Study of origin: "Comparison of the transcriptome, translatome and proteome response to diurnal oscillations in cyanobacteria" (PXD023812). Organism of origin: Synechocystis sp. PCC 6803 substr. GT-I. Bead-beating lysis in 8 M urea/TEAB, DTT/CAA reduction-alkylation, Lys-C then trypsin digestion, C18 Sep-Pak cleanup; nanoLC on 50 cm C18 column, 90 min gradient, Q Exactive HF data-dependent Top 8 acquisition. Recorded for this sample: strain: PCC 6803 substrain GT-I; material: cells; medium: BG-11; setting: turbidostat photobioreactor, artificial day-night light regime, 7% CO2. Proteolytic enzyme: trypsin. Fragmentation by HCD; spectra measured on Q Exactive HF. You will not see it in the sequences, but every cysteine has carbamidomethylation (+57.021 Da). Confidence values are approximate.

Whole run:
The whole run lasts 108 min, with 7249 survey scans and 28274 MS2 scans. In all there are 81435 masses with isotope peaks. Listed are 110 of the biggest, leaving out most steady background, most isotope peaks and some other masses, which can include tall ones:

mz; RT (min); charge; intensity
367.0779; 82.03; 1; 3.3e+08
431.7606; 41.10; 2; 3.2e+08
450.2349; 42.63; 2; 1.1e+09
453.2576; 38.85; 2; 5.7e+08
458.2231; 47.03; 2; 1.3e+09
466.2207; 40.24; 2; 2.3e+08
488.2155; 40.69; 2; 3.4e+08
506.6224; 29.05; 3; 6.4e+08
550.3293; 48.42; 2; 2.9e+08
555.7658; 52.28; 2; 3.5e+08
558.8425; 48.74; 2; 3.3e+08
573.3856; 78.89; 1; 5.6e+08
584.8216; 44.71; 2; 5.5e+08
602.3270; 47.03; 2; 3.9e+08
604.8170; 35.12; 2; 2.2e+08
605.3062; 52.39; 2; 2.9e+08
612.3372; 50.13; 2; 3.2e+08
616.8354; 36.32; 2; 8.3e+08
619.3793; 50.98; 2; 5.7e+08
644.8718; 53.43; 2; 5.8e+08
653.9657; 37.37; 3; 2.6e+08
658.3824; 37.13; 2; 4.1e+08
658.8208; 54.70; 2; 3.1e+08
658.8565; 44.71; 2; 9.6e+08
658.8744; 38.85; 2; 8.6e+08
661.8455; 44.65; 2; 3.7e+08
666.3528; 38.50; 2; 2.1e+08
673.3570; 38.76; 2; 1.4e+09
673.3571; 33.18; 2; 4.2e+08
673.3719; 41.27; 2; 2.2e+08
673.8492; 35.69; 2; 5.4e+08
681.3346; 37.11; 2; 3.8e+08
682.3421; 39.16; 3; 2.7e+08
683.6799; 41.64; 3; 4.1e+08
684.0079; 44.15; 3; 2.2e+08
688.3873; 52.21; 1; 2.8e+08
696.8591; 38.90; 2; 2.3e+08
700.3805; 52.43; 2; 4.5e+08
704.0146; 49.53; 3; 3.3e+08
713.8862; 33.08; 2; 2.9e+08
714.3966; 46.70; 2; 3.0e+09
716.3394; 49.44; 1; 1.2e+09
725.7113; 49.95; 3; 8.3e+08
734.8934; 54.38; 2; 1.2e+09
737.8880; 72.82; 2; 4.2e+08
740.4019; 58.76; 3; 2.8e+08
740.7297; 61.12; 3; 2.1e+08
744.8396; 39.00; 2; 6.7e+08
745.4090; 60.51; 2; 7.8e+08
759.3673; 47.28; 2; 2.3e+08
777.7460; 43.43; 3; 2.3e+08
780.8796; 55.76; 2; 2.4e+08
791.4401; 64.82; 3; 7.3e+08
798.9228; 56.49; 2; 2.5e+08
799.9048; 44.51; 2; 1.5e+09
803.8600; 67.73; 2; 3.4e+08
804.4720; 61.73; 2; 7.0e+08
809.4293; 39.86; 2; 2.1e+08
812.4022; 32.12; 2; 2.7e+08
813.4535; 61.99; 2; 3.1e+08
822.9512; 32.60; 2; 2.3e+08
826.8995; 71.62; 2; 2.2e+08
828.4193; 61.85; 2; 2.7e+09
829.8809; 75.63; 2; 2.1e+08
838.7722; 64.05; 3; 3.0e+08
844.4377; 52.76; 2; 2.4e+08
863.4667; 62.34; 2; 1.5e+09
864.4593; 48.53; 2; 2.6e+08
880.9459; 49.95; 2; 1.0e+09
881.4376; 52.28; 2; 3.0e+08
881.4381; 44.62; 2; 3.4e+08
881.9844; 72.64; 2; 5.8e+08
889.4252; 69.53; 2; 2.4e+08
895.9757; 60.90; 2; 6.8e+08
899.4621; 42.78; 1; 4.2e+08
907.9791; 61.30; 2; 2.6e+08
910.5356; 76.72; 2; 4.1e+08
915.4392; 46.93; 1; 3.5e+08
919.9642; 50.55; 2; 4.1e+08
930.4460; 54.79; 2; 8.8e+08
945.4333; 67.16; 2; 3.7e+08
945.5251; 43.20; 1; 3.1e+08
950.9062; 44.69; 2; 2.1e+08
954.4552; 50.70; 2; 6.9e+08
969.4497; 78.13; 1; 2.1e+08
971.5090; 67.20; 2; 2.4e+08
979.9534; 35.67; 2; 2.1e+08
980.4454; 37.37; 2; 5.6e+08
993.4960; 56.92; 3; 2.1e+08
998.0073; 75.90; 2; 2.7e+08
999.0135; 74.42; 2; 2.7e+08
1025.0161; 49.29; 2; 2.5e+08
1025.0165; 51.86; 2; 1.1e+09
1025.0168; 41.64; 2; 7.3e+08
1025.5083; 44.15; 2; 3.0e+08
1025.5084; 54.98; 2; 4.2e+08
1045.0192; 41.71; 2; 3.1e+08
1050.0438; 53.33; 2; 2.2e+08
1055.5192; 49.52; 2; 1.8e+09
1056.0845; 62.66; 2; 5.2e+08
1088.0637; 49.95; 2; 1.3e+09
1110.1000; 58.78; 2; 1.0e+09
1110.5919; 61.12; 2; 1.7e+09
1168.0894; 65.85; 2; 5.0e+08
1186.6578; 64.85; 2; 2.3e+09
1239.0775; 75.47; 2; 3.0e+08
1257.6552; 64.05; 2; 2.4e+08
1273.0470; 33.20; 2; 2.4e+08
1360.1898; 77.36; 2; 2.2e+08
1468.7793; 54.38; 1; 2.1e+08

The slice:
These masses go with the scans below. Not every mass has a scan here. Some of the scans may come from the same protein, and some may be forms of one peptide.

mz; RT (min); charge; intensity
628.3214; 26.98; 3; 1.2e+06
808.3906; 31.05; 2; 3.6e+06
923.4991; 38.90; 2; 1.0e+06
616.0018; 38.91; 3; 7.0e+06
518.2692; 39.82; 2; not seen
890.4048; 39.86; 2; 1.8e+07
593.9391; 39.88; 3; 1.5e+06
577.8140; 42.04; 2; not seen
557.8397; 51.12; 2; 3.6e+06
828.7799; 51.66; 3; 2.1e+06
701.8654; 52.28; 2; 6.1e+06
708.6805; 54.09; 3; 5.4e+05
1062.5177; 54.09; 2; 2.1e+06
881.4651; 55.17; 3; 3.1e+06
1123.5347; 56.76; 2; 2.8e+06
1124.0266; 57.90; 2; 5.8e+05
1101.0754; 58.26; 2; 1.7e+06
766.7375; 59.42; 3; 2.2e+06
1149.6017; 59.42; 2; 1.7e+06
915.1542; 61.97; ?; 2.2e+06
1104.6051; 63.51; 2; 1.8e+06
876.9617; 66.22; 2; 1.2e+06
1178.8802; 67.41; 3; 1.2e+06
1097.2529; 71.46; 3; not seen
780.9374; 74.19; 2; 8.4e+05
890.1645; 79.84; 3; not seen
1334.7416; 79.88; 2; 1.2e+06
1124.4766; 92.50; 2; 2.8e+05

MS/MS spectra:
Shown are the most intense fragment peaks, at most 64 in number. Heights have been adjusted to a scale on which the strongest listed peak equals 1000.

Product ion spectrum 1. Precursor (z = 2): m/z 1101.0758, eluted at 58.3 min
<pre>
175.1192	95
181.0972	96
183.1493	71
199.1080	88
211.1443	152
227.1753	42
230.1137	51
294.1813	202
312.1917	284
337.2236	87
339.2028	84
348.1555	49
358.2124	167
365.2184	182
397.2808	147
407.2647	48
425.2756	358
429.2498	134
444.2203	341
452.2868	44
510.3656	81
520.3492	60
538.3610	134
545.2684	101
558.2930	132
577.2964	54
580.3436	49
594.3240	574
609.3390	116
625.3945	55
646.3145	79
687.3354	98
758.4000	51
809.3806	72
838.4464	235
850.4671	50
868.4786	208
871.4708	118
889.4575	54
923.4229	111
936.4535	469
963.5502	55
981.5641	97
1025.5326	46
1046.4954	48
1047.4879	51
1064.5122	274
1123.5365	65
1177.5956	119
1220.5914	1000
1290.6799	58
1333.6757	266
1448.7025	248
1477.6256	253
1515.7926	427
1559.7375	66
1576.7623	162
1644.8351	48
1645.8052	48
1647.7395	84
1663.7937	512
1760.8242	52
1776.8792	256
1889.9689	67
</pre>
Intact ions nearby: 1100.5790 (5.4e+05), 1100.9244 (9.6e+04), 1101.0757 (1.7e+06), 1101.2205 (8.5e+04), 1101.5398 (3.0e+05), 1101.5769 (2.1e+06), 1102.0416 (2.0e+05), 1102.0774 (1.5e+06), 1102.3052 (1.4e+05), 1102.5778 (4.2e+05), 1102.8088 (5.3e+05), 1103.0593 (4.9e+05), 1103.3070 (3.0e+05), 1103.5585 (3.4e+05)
Marked peaks:
175.12: y1 +R
444.22: y4 +PGD
545.27: y5 +T
646.31: y6 +T
809.38: y7 +Y
923.42: y8 +N
1123.54: y10 +SL
1220.59: y11 +P
1333.68: y12 +L
1448.70: y13 +D
1576.76: y14 +Q
1663.79: y15 +S
1776.88: y16 +L
1889.97: y17 +L
199.11: b2 +PT
312.19: b3 +L
425.28: b4 +L
538.36: b5 +L
625.39: b6 +S
868.48: b8 +QD
981.56: b9 +L
1559.74: y14-NH3
181.10: b2-H2O
294.18: b3-H2O
407.26: b4-H2O
520.35: b5-H2O
850.47: b8-H2O
963.55: b9-H2O
397.28: a4
510.37: a5
183.15: int(LP-CO)
211.14: int(LP)
227.18: int(LL)
Assignment: PTLLLSQDLPSLNYTTPGDR
Reliability: secure
From: Metalloprotease slr1322 (slr1322, P74002)

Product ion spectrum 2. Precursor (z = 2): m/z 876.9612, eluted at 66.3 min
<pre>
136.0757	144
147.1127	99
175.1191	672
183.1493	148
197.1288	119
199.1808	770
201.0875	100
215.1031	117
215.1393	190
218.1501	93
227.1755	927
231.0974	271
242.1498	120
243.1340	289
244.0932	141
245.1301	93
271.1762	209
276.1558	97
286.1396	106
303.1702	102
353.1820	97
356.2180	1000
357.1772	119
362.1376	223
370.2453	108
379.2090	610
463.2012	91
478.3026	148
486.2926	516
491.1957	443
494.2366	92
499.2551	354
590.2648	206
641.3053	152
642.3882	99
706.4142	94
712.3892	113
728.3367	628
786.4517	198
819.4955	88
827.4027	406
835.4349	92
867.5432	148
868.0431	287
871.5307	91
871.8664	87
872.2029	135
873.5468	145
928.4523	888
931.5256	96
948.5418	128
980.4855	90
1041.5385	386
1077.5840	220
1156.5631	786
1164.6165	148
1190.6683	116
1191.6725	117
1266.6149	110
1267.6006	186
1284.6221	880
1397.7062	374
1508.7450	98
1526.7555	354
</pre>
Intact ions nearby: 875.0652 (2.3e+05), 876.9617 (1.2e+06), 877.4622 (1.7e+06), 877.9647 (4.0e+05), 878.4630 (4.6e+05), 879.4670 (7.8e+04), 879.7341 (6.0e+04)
Marked peaks:
175.12: y1 +R
379.21: y3 +GF
494.24: y4 +D
641.31: y5 +F
728.34: y6 +S
827.40: y7 +V
928.45: y8 +T
1041.54: y9 +L
1156.56: y10 +D
1284.62: y11 +Q
1397.71: y12 +I
1526.76: y13 +E
227.18: b2 +IL
356.22: b3 +E
712.39: b6 +IQD
1266.61: y11-H2O
1267.60: y11-NH3
1508.75: y13-H2O
199.18: a2
197.13: int(LT-H2O)
215.14: int(LT)
242.15: int(IQ)
243.13: int(LE)
244.09: int(QD)
357.18: int(IQD)
Assignment: ILEIQDLTVSFDGFR
Reliability: secure
From: High-affinity branched-chain amino acid transport ATP-binding protein (livG, Q55614)

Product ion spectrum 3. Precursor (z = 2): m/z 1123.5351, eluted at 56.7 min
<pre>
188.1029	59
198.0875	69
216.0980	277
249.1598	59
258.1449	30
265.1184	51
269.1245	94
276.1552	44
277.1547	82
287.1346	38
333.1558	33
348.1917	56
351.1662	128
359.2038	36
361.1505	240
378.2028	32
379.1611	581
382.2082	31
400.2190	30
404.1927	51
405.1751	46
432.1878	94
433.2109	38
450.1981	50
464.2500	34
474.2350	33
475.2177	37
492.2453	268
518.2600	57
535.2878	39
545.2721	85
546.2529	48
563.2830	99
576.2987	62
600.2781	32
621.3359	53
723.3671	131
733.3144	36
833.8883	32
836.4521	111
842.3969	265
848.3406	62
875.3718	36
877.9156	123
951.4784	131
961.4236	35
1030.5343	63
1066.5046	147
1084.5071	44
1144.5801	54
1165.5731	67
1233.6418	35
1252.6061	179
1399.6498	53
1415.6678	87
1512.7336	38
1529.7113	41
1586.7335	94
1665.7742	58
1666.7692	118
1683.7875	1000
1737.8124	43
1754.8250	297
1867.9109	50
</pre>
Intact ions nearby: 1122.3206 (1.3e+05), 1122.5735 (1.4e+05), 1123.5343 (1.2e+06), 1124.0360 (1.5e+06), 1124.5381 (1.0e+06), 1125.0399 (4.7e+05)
Marked peaks:
276.16: y2 +EK
576.30: y5 +NSV
723.37: y6 +F
836.45: y7 +I
951.48: y8 +D
1066.50: y9 +D
1165.57: y10 +V
1252.61: y11 +S
1415.67: y12 +Y
1529.71: y13 +N
1586.73: y14 +G
1683.79: y15 +P
842.40: y15++
1754.83: y16 +A
877.92: y16++
1867.91: y17 +I
216.10: b2 +NT
379.16: b3 +Y
492.25: b4 +I
563.28: b5 +A
258.14: y2-H2O
1665.77: y15-H2O
1666.77: y15-NH3
833.89: y15-NH3++
198.09: b2-H2O
361.15: b3-H2O
474.24: b4-H2O
475.22: b4-NH3
545.27: b5-H2O
546.25: b5-NH3
188.10: a2
351.17: a3
464.25: a4
535.29: a5
249.16: int(YI-CO)
265.12: int(TY)
269.12: int(PGN)
277.15: int(YI)
348.19: int(YIA)
378.20: int(TYI)
432.19: int(PGNY)
Assignment: NTYIAPGNYSVDDIFNSVEK
Reliability: secure
From: Metalloprotease slr1322 (slr1322, P74002)

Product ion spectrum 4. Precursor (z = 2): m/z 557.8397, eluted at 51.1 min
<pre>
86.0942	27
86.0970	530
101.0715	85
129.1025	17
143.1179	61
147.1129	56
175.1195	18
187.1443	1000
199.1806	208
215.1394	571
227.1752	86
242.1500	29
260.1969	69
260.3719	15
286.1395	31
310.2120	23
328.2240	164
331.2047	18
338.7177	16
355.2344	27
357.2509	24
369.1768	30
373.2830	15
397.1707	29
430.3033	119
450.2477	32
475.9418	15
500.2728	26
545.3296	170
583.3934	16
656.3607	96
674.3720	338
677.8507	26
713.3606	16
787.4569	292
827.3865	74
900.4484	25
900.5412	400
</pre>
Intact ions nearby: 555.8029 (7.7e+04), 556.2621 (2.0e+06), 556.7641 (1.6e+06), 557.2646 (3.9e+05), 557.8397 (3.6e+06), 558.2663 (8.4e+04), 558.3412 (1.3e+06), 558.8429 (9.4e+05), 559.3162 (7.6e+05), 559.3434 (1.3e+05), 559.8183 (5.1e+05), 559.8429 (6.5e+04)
Marked peaks:
147.11: y1 +K
260.20: y2 +L
373.28: y3 +I
430.30: y4 +G
545.33: y5 +N(deam)
674.37: y6 +E
787.46: y7 +I
900.54: y8 +L
215.14: b2 +TL
328.22: b3 +L
129.10: y1-H2O
656.36: y6-H2O
310.21: b3-H2O
187.14: a2
199.18: int(LL-CO)
227.18: int(LL)
286.14: int(N(deam)GI)
86.10: imm L/I
Assignment: TLLIEN(deam)GILK
Reliability: secure
From: Metalloprotease slr1322 (slr1322, P74002)

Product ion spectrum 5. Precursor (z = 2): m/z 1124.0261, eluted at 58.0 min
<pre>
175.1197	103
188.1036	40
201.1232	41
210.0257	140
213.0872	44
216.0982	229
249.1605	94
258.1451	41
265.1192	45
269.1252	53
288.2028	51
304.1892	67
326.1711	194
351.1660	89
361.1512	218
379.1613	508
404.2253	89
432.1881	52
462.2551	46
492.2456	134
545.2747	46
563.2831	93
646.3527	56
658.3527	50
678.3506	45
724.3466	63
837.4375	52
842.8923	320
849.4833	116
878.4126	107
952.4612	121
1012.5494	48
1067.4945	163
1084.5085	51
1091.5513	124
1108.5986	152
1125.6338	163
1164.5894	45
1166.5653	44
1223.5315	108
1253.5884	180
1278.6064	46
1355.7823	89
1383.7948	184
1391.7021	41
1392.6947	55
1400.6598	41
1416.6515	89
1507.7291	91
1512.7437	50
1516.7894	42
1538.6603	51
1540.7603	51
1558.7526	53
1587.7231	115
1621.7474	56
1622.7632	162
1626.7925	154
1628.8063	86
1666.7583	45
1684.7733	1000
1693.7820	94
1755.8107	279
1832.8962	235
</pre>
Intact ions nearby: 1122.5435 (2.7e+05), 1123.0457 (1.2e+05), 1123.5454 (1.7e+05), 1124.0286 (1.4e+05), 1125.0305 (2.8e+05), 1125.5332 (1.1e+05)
Compared with scan 3, this peptide measures about 0.98 Da heavier. The peaks in common include scan 3's b2, b3, b4 and b5. Shifted by that mass: scan 3's y6 to 724.35, y7 to 837.44, y8 to 952.46, y9 to 1067.49, y10 to 1166.57.
Marked peaks:
462.26: y4
724.35: y6 +FN(deam)
837.44: y7 +I
952.46: y8 +D
1067.49: y9 +D
1166.57: y10 +V
1253.59: y11 +S
1416.65: y12 +Y
1587.72: y14 +GN
1684.77: y15 +P
842.89: y15++
1755.81: y16 +A
878.41: y16++
216.10: b2 +NT
379.16: b3 +Y
492.25: b4 +I
563.28: b5 +A
258.15: y2-H2O
1666.76: y15-H2O
361.15: b3-H2O
545.27: b5-H2O
188.10: a2
351.17: a3
265.12: int(TY)
269.13: int(PGN)
432.19: int(PGNY)
Assignment: NTYIAPGNYSVDDIFN(deam)SVEK
Reliability: secure
From: Metalloprotease slr1322 (slr1322, P74002)

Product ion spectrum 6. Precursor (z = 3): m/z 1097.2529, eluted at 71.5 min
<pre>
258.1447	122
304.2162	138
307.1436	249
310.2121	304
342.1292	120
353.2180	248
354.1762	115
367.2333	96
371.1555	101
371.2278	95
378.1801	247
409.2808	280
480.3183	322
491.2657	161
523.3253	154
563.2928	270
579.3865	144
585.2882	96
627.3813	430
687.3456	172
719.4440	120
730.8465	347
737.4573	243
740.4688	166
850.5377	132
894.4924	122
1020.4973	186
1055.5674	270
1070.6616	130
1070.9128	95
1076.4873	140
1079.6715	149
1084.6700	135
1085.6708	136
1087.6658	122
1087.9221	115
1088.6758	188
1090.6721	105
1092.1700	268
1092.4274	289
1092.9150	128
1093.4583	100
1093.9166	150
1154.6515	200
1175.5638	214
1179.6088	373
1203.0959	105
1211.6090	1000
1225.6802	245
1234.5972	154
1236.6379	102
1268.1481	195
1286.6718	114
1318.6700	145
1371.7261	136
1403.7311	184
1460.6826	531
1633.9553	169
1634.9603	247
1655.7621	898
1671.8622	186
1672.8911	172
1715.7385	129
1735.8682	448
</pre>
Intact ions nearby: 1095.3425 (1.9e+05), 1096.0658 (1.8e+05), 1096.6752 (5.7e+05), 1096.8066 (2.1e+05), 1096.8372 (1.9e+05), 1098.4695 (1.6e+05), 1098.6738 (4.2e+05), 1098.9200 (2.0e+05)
Marked peaks:
585.29: y10++
1735.87: y15
1211.61: y22++
1268.15: y23++ +L
1318.67: y24++ +T
1403.73: y26++ +GL
258.14: b3 +GLS
371.23: b4 +I
1671.86: y15-CH4SO
1179.61: y22-CH4SO++
1203.10: y22-NH3++
1286.67: y24-CH4SO++
1371.73: y26-CH4SO++
353.22: b4-H2O
523.33: b6-H2O
737.46: b8-H2O
850.54: b9-H2O
354.18: int(PAGQ)
Assignment: GLSILGLTLPAGQSFVPELNLEM(ox)LRDYAGAK
Reliability: probable
From: Metalloprotease slr1322 (slr1322, P74002)

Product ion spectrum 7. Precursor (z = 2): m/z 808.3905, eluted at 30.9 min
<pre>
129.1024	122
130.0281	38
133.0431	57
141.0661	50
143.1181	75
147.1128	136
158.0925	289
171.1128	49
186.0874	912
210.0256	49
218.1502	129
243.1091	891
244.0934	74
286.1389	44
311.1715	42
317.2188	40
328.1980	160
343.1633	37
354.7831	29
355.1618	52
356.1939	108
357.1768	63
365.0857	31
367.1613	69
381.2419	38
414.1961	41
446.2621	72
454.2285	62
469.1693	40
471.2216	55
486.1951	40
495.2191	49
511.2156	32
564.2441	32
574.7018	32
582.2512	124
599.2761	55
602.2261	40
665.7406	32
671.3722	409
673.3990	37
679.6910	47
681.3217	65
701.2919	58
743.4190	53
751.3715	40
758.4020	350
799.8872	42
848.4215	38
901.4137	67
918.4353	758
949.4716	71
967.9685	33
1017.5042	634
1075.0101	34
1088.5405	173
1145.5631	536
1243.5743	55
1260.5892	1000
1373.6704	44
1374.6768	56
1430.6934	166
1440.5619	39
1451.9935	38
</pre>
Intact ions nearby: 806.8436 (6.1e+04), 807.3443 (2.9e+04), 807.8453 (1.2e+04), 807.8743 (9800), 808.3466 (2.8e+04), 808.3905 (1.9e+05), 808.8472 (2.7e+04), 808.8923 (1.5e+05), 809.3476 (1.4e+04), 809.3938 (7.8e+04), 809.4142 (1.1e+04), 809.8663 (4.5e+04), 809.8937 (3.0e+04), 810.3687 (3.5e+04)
Marked peaks:
147.11: y1 +K
218.15: y2 +A
317.22: y3 +V
446.26: y4 +E
671.37: y6 +PQ
758.40: y7 +S
918.44: y8 +C
1017.50: y9 +V
1088.54: y10 +A
1145.56: y11 +G
1260.59: y12 +D
1373.67: y13 +I
1430.69: y14 +G
751.37: y15++ +A
186.09: b2 +NA
243.11: b3 +G
356.19: b4 +I
471.22: b5 +D
599.28: b7 +GA
129.10: y1-H2O
901.41: y8-NH3
1243.57: y12-NH3
511.22: b6-NH3
582.25: b7-NH3
681.32: b8-NH3
158.09: a2
328.20: a4
143.12: int(GI-CO)
171.11: int(GI)
244.09: int(DGA)
286.14: int(GID)
343.16: int(GIDG)
355.16: int(PQE)
357.18: int(QEV)
454.23: int(PQEV)
133.04: imm C(cam)
1374.68: y13 13C
Assignment: NAGIDGAVCSPQEVAK
Reliability: secure
From: Orotidine 5'-phosphate decarboxylase (pyrF, P73761)

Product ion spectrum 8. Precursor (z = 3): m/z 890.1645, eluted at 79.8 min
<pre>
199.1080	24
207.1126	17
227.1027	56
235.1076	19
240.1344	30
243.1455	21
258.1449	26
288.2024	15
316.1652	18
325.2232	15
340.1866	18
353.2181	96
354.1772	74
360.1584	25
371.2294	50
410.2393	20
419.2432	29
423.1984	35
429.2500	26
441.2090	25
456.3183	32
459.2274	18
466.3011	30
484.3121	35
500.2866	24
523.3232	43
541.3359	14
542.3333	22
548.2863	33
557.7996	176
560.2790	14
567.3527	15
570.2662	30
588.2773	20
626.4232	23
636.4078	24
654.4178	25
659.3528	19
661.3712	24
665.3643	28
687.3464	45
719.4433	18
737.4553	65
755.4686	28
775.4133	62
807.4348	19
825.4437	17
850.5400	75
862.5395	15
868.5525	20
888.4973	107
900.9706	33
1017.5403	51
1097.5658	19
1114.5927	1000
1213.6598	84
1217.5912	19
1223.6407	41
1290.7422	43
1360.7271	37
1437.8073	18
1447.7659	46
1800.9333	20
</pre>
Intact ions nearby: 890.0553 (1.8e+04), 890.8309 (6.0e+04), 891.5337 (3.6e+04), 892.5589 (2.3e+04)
Relative to scan 6, the neutral mass is about 621.27 Da lighter. Recurring here: scan 6's b3 and b4. Shifted by that mass, divided by the ion's charge: that scan's y15 to 1114.59 (y9 here), y22++ to 900.97 (y16++ here).
Marked peaks:
288.20: y2 +LR
419.24: y3 +M
548.29: y4 +E
661.37: y5 +L
775.41: y6 +N
888.50: y7 +L
1017.54: y8 +E
1114.59: y9 +P
557.80: y9++
1213.66: y10 +V
1360.73: y11 +F
1447.77: y12 +S
1800.93: y16
900.97: y16++
258.14: b3 +GLS
371.23: b4 +I
484.31: b5 +L
541.34: b6 +G
654.42: b7 +L
755.47: b8 +T
868.55: b9 +L
1097.57: y9-NH3
240.13: b3-H2O
353.22: b4-H2O
466.30: b5-H2O
523.32: b6-H2O
636.41: b7-H2O
737.46: b8-H2O
850.54: b9-H2O
1290.74: b14-H2O
1437.81: b15-H2O
456.32: a5
626.42: a7
199.11: int(PE-CO)
207.11: int(SF-CO)
227.10: int(PE)
235.11: int(SF)
340.19: int(PEL)
354.18: int(PAGQ)
441.21: int(PAGQS)
588.28: int(PAGQSF)
Assignment: GLSILGLTLPAGQSFVPELNLEMLR
Reliability: secure
From: Metalloprotease slr1322 (slr1322, P74002)

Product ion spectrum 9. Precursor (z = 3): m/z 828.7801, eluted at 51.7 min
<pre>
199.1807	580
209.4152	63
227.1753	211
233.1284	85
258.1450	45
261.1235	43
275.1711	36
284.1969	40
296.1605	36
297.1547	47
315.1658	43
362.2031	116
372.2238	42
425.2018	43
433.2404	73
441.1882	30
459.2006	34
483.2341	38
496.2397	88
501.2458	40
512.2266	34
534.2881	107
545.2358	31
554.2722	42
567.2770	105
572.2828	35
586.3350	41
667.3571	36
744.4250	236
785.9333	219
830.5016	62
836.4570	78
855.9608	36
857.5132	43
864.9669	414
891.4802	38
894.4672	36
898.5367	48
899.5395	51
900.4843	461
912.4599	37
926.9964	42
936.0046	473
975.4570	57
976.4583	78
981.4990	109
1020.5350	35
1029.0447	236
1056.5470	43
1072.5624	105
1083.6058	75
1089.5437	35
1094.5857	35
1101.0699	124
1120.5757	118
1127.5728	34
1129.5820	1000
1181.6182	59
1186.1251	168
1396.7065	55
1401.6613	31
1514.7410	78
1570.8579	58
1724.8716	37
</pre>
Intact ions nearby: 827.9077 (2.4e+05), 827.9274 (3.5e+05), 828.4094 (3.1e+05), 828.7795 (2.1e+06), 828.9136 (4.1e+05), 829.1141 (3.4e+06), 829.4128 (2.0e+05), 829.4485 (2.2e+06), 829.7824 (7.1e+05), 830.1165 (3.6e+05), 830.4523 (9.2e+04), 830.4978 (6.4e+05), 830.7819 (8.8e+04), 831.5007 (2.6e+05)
Marked peaks:
275.17: y2 +QK
362.20: y3 +S
433.24: y4 +A
534.29: y5 +T
744.43: y7 +PI
857.51: y8 +L
1083.61: y10 +PE
1570.86: y14
785.93: y14++
836.46: y15++ +T
864.97: y16++ +G
900.48: y17++ +A
936.00: y18++ +A
1029.04: y19++ +W
1072.56: y20++ +S
1101.07: y21++ +G
1129.58: y22++ +G
1186.13: y23++ +L
227.18: b2 +IL
284.20: b3 +G
258.15: y2-NH3
855.96: y16-H2O++
891.48: y17-H2O++
927.00: y18-H2O++
1020.54: y19-NH3++
1120.58: y22-H2O++
667.36: b7-H2O
199.18: a2
315.17: int(LGGS)
Assignment: ILGGSWAAGTPSRFPELPITASQK
Reliability: secure
From: Acetyl-CoA acetyltransferase (phaA, P73825)

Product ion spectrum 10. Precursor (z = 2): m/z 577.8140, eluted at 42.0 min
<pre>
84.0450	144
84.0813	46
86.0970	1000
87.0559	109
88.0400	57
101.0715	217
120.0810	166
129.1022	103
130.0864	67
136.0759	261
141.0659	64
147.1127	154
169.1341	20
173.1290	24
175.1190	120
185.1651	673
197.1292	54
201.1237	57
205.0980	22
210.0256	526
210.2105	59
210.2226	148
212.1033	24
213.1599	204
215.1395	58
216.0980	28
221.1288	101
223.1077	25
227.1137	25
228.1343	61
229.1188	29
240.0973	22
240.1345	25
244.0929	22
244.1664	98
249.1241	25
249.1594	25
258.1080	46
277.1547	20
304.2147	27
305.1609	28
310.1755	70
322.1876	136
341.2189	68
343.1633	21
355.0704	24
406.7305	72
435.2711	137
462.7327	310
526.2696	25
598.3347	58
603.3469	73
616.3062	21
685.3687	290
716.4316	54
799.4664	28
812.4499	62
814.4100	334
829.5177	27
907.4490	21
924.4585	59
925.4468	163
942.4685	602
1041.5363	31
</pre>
Marked peaks:
175.12: y1 +R
322.19: y2 +F
435.27: y3 +L
598.33: y4 +Y
685.37: y5 +S
814.41: y6 +E
942.47: y7 +Q
1041.54: y8 +V
213.16: b2 +LV
341.22: b3 +Q
305.16: y2-NH3
924.46: y7-H2O
925.45: y7-NH3
462.73: y7-H2O++
185.17: a2
228.13: int(VQ)
240.10: int(QE-H2O)
249.16: int(YL-CO)
258.11: int(QE)
277.15: int(YL)
84.05: imm E-H2O
86.10: imm L/I
101.07: imm Q
120.08: imm F
136.08: imm Y
Assignment: LVQESYLFR
Reliability: secure
From: Sll1367 protein (sll1367, P74544)

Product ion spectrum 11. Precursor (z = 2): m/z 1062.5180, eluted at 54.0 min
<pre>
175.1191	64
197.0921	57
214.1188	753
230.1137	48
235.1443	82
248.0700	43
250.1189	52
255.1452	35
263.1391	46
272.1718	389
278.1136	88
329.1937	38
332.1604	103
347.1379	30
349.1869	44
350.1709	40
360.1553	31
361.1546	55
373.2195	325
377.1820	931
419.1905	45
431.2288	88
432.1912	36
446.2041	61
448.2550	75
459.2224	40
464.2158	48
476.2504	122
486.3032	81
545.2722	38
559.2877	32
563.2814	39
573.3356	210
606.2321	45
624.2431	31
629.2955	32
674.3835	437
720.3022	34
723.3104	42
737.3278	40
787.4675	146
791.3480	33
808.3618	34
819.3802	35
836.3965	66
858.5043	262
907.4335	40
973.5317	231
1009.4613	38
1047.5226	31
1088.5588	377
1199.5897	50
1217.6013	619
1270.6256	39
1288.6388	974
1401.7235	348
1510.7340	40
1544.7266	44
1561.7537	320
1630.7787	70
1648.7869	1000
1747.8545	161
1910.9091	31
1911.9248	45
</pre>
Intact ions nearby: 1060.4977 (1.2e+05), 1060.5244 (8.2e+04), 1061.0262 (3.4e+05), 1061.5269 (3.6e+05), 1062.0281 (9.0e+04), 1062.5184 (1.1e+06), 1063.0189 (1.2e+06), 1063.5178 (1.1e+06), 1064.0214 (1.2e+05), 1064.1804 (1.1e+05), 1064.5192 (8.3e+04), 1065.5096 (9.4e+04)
Marked peaks:
175.12: y1 +R
272.17: y2 +P
373.22: y3 +T
486.30: y4 +L
573.34: y5 +S
674.38: y6 +T
787.47: y7 +I
858.50: y8 +A
973.53: y9 +D
1088.56: y10 +D
1217.60: y11 +E
1288.64: y12 +A
1401.72: y13 +L
1561.75: y14 +C
1648.79: y15 +S
1747.85: y16 +V
1910.91: y17 +Y
214.12: b2 +VN
377.18: b3 +Y
476.25: b4 +V
563.28: b5 +S
723.31: b6 +C
836.40: b7 +L
907.43: b8 +A
255.15: y2-NH3
1199.59: y11-H2O
1270.63: y12-H2O
1544.73: y14-NH3
1630.78: y15-H2O
197.09: b2-NH3
360.16: b3-NH3
459.22: b4-NH3
545.27: b5-H2O
349.19: a3
448.26: a4
235.14: int(YV-CO)
248.07: int(SC)
250.12: int(NY-CO)
263.14: int(YV)
278.11: int(NY)
332.16: int(YVS-H2O)
347.14: int(VSC)
350.17: int(YVS)
361.15: int(SCL)
432.19: int(SCLA)
464.22: int(NYVS)
1911.92: y17 13C
Assignment: VNYVSCLAEDDAITSLTPR
Reliability: secure
From: Metalloprotease slr1322 (slr1322, P74002)

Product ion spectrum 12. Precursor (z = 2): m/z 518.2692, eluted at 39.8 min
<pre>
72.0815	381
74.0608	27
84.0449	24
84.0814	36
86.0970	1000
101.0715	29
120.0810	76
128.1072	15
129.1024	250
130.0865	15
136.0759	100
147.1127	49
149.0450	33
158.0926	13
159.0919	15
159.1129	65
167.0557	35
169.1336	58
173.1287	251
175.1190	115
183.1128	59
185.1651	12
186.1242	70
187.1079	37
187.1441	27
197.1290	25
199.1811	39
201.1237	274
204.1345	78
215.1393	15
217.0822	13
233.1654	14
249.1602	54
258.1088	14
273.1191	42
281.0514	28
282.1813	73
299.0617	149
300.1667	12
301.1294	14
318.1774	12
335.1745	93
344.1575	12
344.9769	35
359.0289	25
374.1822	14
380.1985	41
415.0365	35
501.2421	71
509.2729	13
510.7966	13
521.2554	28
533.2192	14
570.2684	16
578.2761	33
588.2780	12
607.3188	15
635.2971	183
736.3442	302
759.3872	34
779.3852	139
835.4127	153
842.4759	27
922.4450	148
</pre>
Marked peaks:
147.11: y1 +K
204.13: y2 +G
335.17: y3 +M
521.26: y4 +W
578.28: y5 +G
635.30: y6 +G
736.34: y7 +T
835.41: y8 +V
922.45: y9 +S
201.12: b2 +IS
129.10: y1-H2O
130.09: y1-NH3
186.12: y2-H2O
187.11: y2-NH3
183.11: b2-H2O
282.18: b3-H2O
173.13: a2
301.13: int(GGW)
72.08: imm V
74.06: imm T
84.08: imm K-NH3
86.10: imm L/I
159.09: imm W
Assignment: ISVTGGWMGK
Reliability: secure
From: Slr1470 protein (slr1470, P74154)

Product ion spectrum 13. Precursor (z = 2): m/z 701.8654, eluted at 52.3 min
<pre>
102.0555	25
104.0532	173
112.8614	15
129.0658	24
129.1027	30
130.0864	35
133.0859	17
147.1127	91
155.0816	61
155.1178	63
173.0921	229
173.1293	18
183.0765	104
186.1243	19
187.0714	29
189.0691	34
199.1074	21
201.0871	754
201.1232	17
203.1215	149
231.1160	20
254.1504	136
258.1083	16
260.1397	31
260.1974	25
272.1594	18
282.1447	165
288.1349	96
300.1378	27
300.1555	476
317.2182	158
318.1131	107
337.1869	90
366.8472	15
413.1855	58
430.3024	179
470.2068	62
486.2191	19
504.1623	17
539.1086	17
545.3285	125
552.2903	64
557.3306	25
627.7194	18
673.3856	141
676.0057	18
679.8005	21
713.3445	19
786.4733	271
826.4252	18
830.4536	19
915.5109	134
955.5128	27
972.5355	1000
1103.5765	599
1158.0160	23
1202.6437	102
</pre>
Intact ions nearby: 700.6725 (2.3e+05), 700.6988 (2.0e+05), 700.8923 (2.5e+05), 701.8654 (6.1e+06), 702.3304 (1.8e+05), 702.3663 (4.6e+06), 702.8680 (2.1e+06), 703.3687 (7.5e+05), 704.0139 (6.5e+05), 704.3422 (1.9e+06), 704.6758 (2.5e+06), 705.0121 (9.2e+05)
Marked peaks:
147.11: y1 +K
260.20: y2 +L
317.22: y3 +G
430.30: y4 +L
545.33: y5 +D
673.39: y6 +Q
786.47: y7 +L
915.51: y8 +E
972.54: y9 +G
1103.58: y10 +M
552.29: y10++
1202.64: y11 +V
201.09: b2 +EA
300.16: b3 +V
129.10: y1-H2O
130.09: y1-NH3
955.51: y9-NH3
183.08: b2-H2O
282.14: b3-H2O
413.19: b4-H2O
470.21: b5-H2O
102.06: a1
173.09: a2
272.16: a3
187.07: int(GE)
189.07: int(MG)
203.12: int(VM-CO)
231.12: int(VM)
288.13: int(VMG)
318.11: int(MGE)
486.22: int(ELQD)
104.05: imm M
Assignment: EAVMGELQDLGLK
Reliability: secure
From: Biotin synthase (bioB, P73538)

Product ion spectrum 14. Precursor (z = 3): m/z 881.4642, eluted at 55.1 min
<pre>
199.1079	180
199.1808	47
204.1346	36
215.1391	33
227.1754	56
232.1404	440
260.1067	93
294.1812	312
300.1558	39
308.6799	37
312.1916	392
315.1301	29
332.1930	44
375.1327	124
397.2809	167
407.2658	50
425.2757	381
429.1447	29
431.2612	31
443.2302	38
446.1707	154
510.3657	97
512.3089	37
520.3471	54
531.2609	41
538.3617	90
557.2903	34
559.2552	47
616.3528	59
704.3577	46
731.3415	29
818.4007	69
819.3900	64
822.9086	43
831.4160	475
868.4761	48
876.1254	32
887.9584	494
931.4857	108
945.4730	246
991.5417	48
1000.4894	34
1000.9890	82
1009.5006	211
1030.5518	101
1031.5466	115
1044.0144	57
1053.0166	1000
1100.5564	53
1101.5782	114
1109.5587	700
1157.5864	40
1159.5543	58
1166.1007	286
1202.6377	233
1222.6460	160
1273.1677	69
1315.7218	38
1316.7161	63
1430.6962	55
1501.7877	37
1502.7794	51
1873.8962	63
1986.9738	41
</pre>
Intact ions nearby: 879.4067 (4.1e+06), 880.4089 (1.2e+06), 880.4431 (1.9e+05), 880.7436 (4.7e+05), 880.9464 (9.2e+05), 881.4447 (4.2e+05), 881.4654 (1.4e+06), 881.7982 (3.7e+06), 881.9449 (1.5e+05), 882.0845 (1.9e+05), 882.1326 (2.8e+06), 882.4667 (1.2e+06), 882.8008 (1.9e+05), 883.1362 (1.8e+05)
Against scan 1, this peptide measures about 441.23 Da heavier. Recurring here: scan 1's b2, b3, b4, b5 and b8. Moved by the same mass: that scan's y1 to 616.35 (y5 here).
Marked peaks:
232.14: y2 +GR
616.35: y5 +RLD
308.68: y5++
443.23: y8++ +PGD
831.42: y15++
887.96: y16++ +L
945.47: y17++ +D
1009.50: y18++ +Q
1053.02: y19++ +S
1109.56: y20++ +L
1166.10: y21++ +L
1222.65: y22++ +L
1273.17: y23++ +T
199.11: b2 +PT
312.19: b3 +L
425.28: b4 +L
538.36: b5 +L
868.48: b8 +SQD
822.91: y15-NH3++
1000.49: y18-H2O++
1000.99: y18-NH3++
1044.01: y19-H2O++
1100.56: y20-H2O++
1157.59: y21-NH3++
294.18: b3-H2O
407.27: b4-H2O
520.35: b5-H2O
397.28: a4
510.37: a5
199.18: int(LL-CO)
215.14: int(TL)
227.18: int(LL)
300.16: int(TTP)
Assignment: PTLLLSQDLPSLNYTTPGDRLDGR
Reliability: secure
From: Metalloprotease slr1322 (slr1322, P74002)

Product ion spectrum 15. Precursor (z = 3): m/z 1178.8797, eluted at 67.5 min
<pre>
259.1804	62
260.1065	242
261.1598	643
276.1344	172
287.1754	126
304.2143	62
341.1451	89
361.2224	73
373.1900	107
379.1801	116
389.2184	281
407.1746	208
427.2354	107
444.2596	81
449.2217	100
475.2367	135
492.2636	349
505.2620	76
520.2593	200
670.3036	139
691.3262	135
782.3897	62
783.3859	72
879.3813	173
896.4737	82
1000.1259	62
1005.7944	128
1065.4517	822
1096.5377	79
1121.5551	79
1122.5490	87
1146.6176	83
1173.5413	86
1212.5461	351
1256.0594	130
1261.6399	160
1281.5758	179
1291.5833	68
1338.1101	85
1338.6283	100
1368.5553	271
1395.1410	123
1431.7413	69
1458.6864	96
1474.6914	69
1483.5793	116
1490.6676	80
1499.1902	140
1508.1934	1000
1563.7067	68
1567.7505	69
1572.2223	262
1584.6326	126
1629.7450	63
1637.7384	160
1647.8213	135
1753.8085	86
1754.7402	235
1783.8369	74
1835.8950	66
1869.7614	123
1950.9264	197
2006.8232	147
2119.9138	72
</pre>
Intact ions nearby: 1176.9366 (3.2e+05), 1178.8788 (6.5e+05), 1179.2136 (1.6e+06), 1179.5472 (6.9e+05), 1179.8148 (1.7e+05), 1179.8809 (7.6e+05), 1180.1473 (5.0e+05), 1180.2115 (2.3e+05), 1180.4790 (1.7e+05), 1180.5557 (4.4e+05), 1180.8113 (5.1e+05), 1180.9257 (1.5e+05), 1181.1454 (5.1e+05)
Marked peaks:
505.26: y4
691.33: y6 +GE
879.38: y8 +GM
1065.45: y10 +GE
1368.56: y13 +STN(deam)
1483.58: y14 +D
1584.63: y15 +T
1754.74: y17 +GL
1869.76: y18 +D
2006.82: y19 +H
2119.91: y20 +L
1173.54: y22++ +LL
1281.58: y24++ +TD
1338.11: y25++ +L
1395.14: y26++ +N
1508.19: y28++ +PE
1572.22: y30++ +GA
1637.74: y31++ +M
261.16: b2 +FL
449.22: b4 +MG
520.26: b5 +A
1499.19: y28-H2O++
1563.71: y30-NH3++
492.26: a5
260.11: int(MGA)
341.15: int(PEN)
373.19: int(LMGA)
670.30: int(PENLTD)
Assignment: FLMGAPENLTDLLLHDGLTDSTN(deam)GEGMGEQTEK
Reliability: secure
From: Acetyl-CoA acetyltransferase (phaA, P73825)

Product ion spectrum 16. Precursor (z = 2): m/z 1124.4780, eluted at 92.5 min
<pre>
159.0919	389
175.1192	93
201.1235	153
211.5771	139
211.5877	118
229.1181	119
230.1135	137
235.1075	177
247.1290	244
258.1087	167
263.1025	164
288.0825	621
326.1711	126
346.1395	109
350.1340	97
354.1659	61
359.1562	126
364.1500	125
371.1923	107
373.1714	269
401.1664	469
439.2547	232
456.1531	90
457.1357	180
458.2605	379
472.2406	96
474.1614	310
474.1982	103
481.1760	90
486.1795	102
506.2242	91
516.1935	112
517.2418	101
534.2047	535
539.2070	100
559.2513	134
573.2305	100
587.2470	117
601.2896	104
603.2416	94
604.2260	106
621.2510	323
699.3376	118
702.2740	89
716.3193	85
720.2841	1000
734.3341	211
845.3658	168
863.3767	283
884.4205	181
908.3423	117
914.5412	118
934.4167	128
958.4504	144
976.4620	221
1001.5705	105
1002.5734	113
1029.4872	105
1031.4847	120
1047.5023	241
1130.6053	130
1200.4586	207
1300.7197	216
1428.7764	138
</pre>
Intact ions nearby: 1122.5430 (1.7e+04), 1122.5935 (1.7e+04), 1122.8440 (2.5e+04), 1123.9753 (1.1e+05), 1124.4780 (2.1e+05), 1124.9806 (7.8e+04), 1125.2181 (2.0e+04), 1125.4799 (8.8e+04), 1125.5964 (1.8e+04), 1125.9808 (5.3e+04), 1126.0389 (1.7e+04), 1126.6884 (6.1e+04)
Marked peaks:
247.13: y2 +LD
534.20: y5 +N(deam)GD
720.28: y6 +W
908.34: y8 +GM
1200.46: y10 +YE
263.10: b2 +DF
364.15: b3 +T
621.25: b5 +QE
734.33: b6 +L
863.38: b7 +E
976.46: b8 +L
1047.50: b9 +A
229.12: y2-H2O
401.17: y4-H2O
516.19: y5-H2O
702.27: y6-H2O
346.14: b3-H2O
474.20: b4-H2O
603.24: b5-H2O
604.23: b5-NH3
716.32: b6-H2O
845.37: b7-H2O
958.45: b8-H2O
1029.49: b9-H2O
235.11: a2
230.11: int(TQ)
258.11: int(QE)
288.08: int(N(deam)GD)
350.13: int(YEG)
359.16: int(TQE)
371.19: int(QEL)
472.24: int(TQEL)
474.16: int(WN(deam)GD)
481.18: int(YEGM)
506.22: int(FTQE)
159.09: imm W
Assignment: DFTQELELAYEGMWN(deam)GDLD picked at isotope +1
Reliability: probable
From: Slr1816 protein (slr1816, P73701)

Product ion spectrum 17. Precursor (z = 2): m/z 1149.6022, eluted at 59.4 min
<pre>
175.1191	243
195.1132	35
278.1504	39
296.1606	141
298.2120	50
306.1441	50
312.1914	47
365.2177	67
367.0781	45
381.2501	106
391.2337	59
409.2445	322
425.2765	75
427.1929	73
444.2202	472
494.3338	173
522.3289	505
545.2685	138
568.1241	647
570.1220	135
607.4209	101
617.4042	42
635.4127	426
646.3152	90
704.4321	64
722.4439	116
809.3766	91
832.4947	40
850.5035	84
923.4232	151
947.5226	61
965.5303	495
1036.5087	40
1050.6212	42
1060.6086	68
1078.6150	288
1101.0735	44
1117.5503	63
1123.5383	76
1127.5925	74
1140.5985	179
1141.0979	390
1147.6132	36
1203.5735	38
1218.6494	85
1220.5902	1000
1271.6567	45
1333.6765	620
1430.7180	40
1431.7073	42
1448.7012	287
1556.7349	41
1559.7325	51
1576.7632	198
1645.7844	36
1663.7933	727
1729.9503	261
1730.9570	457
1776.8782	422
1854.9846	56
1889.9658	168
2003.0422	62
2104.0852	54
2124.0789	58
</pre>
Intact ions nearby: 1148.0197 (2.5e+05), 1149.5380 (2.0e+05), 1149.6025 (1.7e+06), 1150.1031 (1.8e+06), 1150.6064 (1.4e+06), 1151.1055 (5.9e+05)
Relative to scan 1, this peptide measures about 97.05 Da heavier. The peaks in common include that scan's y10, y11, y12, y13, y14, y15, y16 and y17. Shifted by that mass: that scan's b2 to 296.16 (b3 here), b3 to 409.24 (b4 here), b4 to 522.33 (b5 here), b5 to 635.41 (b6 here), b6 to 722.44 (b7 here).
Marked peaks:
175.12: y1 +R
444.22: y4 +PGD
545.27: y5 +T
646.32: y6 +T
809.38: y7 +Y
923.42: y8 +N
1036.51: y9 +L
1123.54: y10 +S
1220.59: y11 +P
1333.68: y12 +L
1448.70: y13 +D
1576.76: y14 +Q
1663.79: y15 +S
1776.88: y16 +L
1889.97: y17 +L
2003.04: y18 +L
2104.09: y19 +T
1101.07: y20++ +P
195.11: b2 +PP
296.16: b3 +T
409.24: b4 +L
522.33: b5 +L
635.41: b6 +L
722.44: b7 +S
850.50: b8 +Q
965.53: b9 +D
1078.62: b10 +L
1854.98: b17
2124.08: b20 +PGD
427.19: y4-NH3
1203.57: y11-NH3
1559.73: y14-NH3
1645.78: y15-H2O
278.15: b3-H2O
391.23: b4-H2O
617.40: b6-H2O
704.43: b7-H2O
832.49: b8-H2O
947.52: b9-H2O
1060.61: b10-H2O
381.25: a4
494.33: a5
607.42: a6
1050.62: a10
1140.60: parent-H2O++
1141.10: parent-NH3++
312.19: int(PTL)
425.28: int(PTLL)
Assignment: PPTLLLSQDLPSLNYTTPGDR
Reliability: secure
From: Metalloprotease slr1322 (slr1322, P74002)

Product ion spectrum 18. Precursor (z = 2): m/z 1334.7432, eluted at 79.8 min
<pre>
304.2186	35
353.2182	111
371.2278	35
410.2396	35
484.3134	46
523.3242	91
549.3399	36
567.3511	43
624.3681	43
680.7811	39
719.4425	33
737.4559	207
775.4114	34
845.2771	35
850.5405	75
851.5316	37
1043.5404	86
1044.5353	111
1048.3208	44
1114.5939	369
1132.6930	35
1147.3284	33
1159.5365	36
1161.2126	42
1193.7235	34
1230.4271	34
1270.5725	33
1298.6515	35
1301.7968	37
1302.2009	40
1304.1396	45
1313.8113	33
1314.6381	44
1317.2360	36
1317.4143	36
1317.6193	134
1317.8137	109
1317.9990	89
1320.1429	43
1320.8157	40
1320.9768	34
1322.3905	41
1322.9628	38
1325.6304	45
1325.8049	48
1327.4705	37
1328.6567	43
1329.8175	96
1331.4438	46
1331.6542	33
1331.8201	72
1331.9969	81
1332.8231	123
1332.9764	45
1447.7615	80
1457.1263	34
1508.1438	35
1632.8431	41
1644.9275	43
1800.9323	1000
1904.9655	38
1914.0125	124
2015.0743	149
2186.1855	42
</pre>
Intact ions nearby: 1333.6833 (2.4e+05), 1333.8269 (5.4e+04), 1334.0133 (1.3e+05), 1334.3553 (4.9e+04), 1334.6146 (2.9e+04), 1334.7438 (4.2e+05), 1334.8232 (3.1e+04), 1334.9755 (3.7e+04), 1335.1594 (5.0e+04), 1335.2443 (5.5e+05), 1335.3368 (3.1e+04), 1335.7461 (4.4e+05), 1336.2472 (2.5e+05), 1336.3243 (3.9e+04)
The same neutral mass as scan 8, at another charge and at about the same time. The peaks in common include that scan's b4, b5, y6, y9, y12 and y16.
Marked peaks:
775.41: y6
1114.59: y9 +PEL
1447.76: y12 +SFV
1632.84: y14 +GQ
1800.93: y16 +PA
1914.01: y17 +L
2015.07: y18 +T
371.23: b4
484.31: b5 +L
353.22: b4-H2O
523.32: b6-H2O
737.46: b8-H2O
850.54: b9-H2O
Assignment: GLSILGLTLPAGQSFVPELNLEMLR
Reliability: probable
From: Metalloprotease slr1322 (slr1322, P74002)

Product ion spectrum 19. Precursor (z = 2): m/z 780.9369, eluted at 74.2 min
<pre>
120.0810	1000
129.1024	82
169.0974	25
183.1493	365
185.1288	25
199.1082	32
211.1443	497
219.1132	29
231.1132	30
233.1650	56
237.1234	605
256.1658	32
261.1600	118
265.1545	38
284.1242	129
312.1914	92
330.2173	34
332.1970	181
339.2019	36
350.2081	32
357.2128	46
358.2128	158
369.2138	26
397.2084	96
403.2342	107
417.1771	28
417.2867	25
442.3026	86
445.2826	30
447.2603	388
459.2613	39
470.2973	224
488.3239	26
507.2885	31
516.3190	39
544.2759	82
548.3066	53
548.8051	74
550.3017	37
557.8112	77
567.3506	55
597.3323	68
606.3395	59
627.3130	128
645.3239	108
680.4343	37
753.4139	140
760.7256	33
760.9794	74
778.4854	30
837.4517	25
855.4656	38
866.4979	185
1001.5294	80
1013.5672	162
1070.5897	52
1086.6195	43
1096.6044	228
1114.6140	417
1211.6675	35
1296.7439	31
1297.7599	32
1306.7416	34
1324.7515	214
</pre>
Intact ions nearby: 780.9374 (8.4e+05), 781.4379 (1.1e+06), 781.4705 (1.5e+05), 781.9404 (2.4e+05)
Marked peaks:
237.12: y2 +FA
350.21: y3 +L
447.26: y4 +P
548.31: y5 +T
357.21: b3 +KLD
470.30: b4 +I
567.35: b5 +P
753.41: b7 +AD
866.50: b8 +L
1013.57: b9 +F
507.29: b9++
1114.61: b10 +T
557.81: b10++
1211.67: b11 +P
606.34: b11++
1324.75: b12 +L
219.11: y2-H2O
332.20: y3-H2O
339.20: b3-H2O
1096.60: b10-H2O
548.81: b10-H2O++
597.33: b11-H2O++
1306.74: b12-H2O
442.30: a4
1086.62: a10
169.10: int(PA)
183.15: int(IP-CO)
199.11: int(TP)
211.14: int(IP)
233.17: int(LF-CO)
261.16: int(LF)
284.12: int(PAD)
312.19: int(TPL)
358.21: int(PLF)
397.21: int(DIPA)
459.26: int(LFTP)
544.28: int(PADLF)
645.32: int(PADLFT)
120.08: imm F
Assignment: KLDIPADLFTPLFA
Reliability: secure
From: Citrate synthase (gltA, Q59977)

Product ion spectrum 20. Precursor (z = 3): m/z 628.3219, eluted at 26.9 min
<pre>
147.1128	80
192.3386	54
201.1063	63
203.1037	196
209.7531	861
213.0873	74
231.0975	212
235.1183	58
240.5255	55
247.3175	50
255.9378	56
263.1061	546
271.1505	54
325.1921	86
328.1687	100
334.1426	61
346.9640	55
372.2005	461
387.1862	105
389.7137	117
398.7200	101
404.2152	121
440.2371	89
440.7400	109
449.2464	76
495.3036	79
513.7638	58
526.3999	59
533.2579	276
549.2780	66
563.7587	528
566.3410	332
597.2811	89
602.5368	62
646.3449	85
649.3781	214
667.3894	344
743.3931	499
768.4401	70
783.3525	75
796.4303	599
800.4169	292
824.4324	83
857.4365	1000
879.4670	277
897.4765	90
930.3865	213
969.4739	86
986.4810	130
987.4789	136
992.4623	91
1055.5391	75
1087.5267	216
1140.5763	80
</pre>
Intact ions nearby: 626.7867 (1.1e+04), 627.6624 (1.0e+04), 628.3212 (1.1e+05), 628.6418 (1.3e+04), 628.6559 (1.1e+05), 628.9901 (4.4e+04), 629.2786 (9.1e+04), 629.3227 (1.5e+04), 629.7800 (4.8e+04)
Marked peaks: nothing assigned
Assignment: none found

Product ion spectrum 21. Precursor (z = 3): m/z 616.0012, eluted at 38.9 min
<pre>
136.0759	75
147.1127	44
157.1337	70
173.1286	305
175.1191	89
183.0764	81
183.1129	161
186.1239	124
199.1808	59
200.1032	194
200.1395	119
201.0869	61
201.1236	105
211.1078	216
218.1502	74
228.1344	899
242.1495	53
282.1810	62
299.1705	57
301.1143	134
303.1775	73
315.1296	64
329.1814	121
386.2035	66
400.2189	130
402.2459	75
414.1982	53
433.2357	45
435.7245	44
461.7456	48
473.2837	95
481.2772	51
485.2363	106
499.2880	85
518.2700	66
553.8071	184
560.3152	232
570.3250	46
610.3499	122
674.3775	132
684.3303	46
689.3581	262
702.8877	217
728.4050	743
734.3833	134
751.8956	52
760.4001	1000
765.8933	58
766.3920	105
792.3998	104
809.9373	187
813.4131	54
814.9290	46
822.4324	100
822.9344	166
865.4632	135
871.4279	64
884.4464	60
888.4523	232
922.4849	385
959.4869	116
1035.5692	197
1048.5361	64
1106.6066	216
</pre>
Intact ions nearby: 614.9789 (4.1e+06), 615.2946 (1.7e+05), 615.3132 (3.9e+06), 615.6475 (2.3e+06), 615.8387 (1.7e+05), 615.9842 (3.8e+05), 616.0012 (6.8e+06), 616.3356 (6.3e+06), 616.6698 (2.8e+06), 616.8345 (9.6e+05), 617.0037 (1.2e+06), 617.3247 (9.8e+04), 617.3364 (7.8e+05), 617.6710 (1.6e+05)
Marked peaks:
175.12: y1 +R
303.18: y3 +GA
518.27: y6 +GAS
728.41: y8 +PI
865.46: y9 +H
433.24: y9++
922.48: y10 +G
461.75: y10++
1035.57: y11 +L
1106.61: y12 +A
553.81: y12++
610.35: y13++ +I
674.38: y15++ +GA
702.89: y16++ +G
760.40: y17++ +N(deam)
809.94: y18++ +V
228.13: b2 +LN
751.90: y17-NH3++
211.11: b2-NH3
200.14: a2
242.15: int(GAI)
299.17: int(GGAI)
301.11: int(N(deam)GGA)
329.18: int(IGAS)
Assignment: LNVN(deam)GGAIALGHPIGASGAR
Reliability: secure
From: Acetyl-CoA acetyltransferase (phaA, P73825)

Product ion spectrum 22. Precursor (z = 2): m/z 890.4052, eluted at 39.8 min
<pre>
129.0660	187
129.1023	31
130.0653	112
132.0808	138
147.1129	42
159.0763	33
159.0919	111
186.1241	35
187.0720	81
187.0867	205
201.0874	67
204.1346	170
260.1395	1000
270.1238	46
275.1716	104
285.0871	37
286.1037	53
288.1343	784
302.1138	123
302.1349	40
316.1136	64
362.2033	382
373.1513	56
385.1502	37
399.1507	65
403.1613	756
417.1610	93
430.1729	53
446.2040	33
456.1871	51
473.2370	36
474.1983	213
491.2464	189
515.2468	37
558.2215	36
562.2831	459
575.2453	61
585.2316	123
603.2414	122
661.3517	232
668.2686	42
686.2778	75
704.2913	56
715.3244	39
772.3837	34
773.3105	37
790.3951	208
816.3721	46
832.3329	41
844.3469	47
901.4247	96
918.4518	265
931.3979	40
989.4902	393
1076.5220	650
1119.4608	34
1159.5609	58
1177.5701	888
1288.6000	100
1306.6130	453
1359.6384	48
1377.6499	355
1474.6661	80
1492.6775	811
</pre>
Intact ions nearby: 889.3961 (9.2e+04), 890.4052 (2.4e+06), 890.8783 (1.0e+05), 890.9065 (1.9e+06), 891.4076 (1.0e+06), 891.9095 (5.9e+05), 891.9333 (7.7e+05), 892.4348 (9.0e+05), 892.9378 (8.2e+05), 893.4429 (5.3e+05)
Marked peaks:
147.11: y1 +K
204.13: y2 +G
275.17: y3 +A
362.20: y4 +S
491.25: y5 +E
562.28: y6 +A
661.35: y7 +V
790.40: y8 +E
918.45: y9 +Q
989.49: y10 +A
1076.52: y11 +S
1177.57: y12 +T
1306.61: y13 +E
1377.65: y14 +A
1492.68: y15 +D
288.13: b2 +TW
403.16: b3 +D
474.20: b4 +A
603.24: b5 +E
704.29: b6 +T
1119.46: b10
129.10: y1-H2O
186.12: y2-H2O
473.24: y5-H2O
772.38: y8-H2O
901.42: y9-NH3
1159.56: y12-H2O
1288.60: y13-H2O
1359.64: y14-H2O
1474.67: y15-H2O
270.12: b2-H2O
385.15: b3-H2O
456.19: b4-H2O
585.23: b5-H2O
686.28: b6-H2O
773.31: b7-H2O
844.35: b8-H2O
260.14: a2
446.20: a4
575.25: a5
129.07: int(AG)
159.08: int(SA)
187.07: int(DA)
201.09: int(AE)
302.11: int(WD)
302.13: int(AET)
316.11: int(DAE)
373.15: int(WDA)
417.16: int(DAET)
159.09: imm W
Assignment: TWDAETSAQEVAESAGK
Reliability: secure
From: Metalloprotease slr1322 (slr1322, P74002)

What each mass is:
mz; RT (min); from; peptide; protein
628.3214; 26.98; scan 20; unknown; -
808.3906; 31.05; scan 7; NAGIDGAVCSPQEVAK; pyrF
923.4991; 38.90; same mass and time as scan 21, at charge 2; LNVN(deam)GGAIALGHPIGASGAR; phaA
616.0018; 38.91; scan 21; LNVN(deam)GGAIALGHPIGASGAR; phaA
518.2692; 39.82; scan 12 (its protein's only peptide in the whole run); ISVTGGWMGK; Slr1470 protein (P74154) (rests on one peptide)
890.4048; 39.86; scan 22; TWDAETSAQEVAESAGK; slr1322
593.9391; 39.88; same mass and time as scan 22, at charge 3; TWDAETSAQEVAESAGK; slr1322
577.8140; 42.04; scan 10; LVQESYLFR; Sll1367 protein (P74544)
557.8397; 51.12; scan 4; TLLIEN(deam)GILK; slr1322
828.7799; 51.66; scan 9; ILGGSWAAGTPSRFPELPITASQK; phaA
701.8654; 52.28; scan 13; EAVMGELQDLGLK; bioB
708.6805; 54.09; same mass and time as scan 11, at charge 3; VNYVSCLAEDDAITSLTPR; slr1322
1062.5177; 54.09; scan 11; VNYVSCLAEDDAITSLTPR; slr1322
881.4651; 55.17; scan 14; PTLLLSQDLPSLNYTTPGDRLDGR; slr1322
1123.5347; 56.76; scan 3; NTYIAPGNYSVDDIFNSVEK; slr1322
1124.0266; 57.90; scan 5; NTYIAPGNYSVDDIFN(deam)SVEK; slr1322
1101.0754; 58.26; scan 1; PTLLLSQDLPSLNYTTPGDR; slr1322
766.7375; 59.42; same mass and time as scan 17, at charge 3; PPTLLLSQDLPSLNYTTPGDR; slr1322
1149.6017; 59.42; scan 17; PPTLLLSQDLPSLNYTTPGDR; slr1322
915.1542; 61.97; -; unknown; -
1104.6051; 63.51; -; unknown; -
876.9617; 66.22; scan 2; ILEIQDLTVSFDGFR; livG
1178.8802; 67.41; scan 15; FLMGAPENLTDLLLHDGLTDSTN(deam)GEGMGEQTEK; phaA
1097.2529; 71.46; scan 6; GLSILGLTLPAGQSFVPELNLEM(ox)LRDYAGAK; slr1322
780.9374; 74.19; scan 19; KLDIPADLFTPLFA; gltA
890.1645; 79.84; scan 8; GLSILGLTLPAGQSFVPELNLEMLR; slr1322
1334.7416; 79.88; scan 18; GLSILGLTLPAGQSFVPELNLEMLR; slr1322
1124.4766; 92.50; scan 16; DFTQELELAYEGMWN(deam)GDLD picked at isotope +1; Slr1816 protein (P73701)

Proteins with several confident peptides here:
- Scans 1, 3, 4, 5, 6, 8, 11, 14, 17, 18 and 22: 9 peptides of Metalloprotease slr1322 (slr1322, P74002). These scans cover residues 2-26, 53-71, 106-136, 232-248, 333-342 and 377-396 of its 489 residues.
- Scans 9, 15 and 21: 3 peptides of Acetyl-CoA acetyltransferase (phaA, P73825). These scans cover residues 135-167, 279-302 and 341-360 of its 396 residues.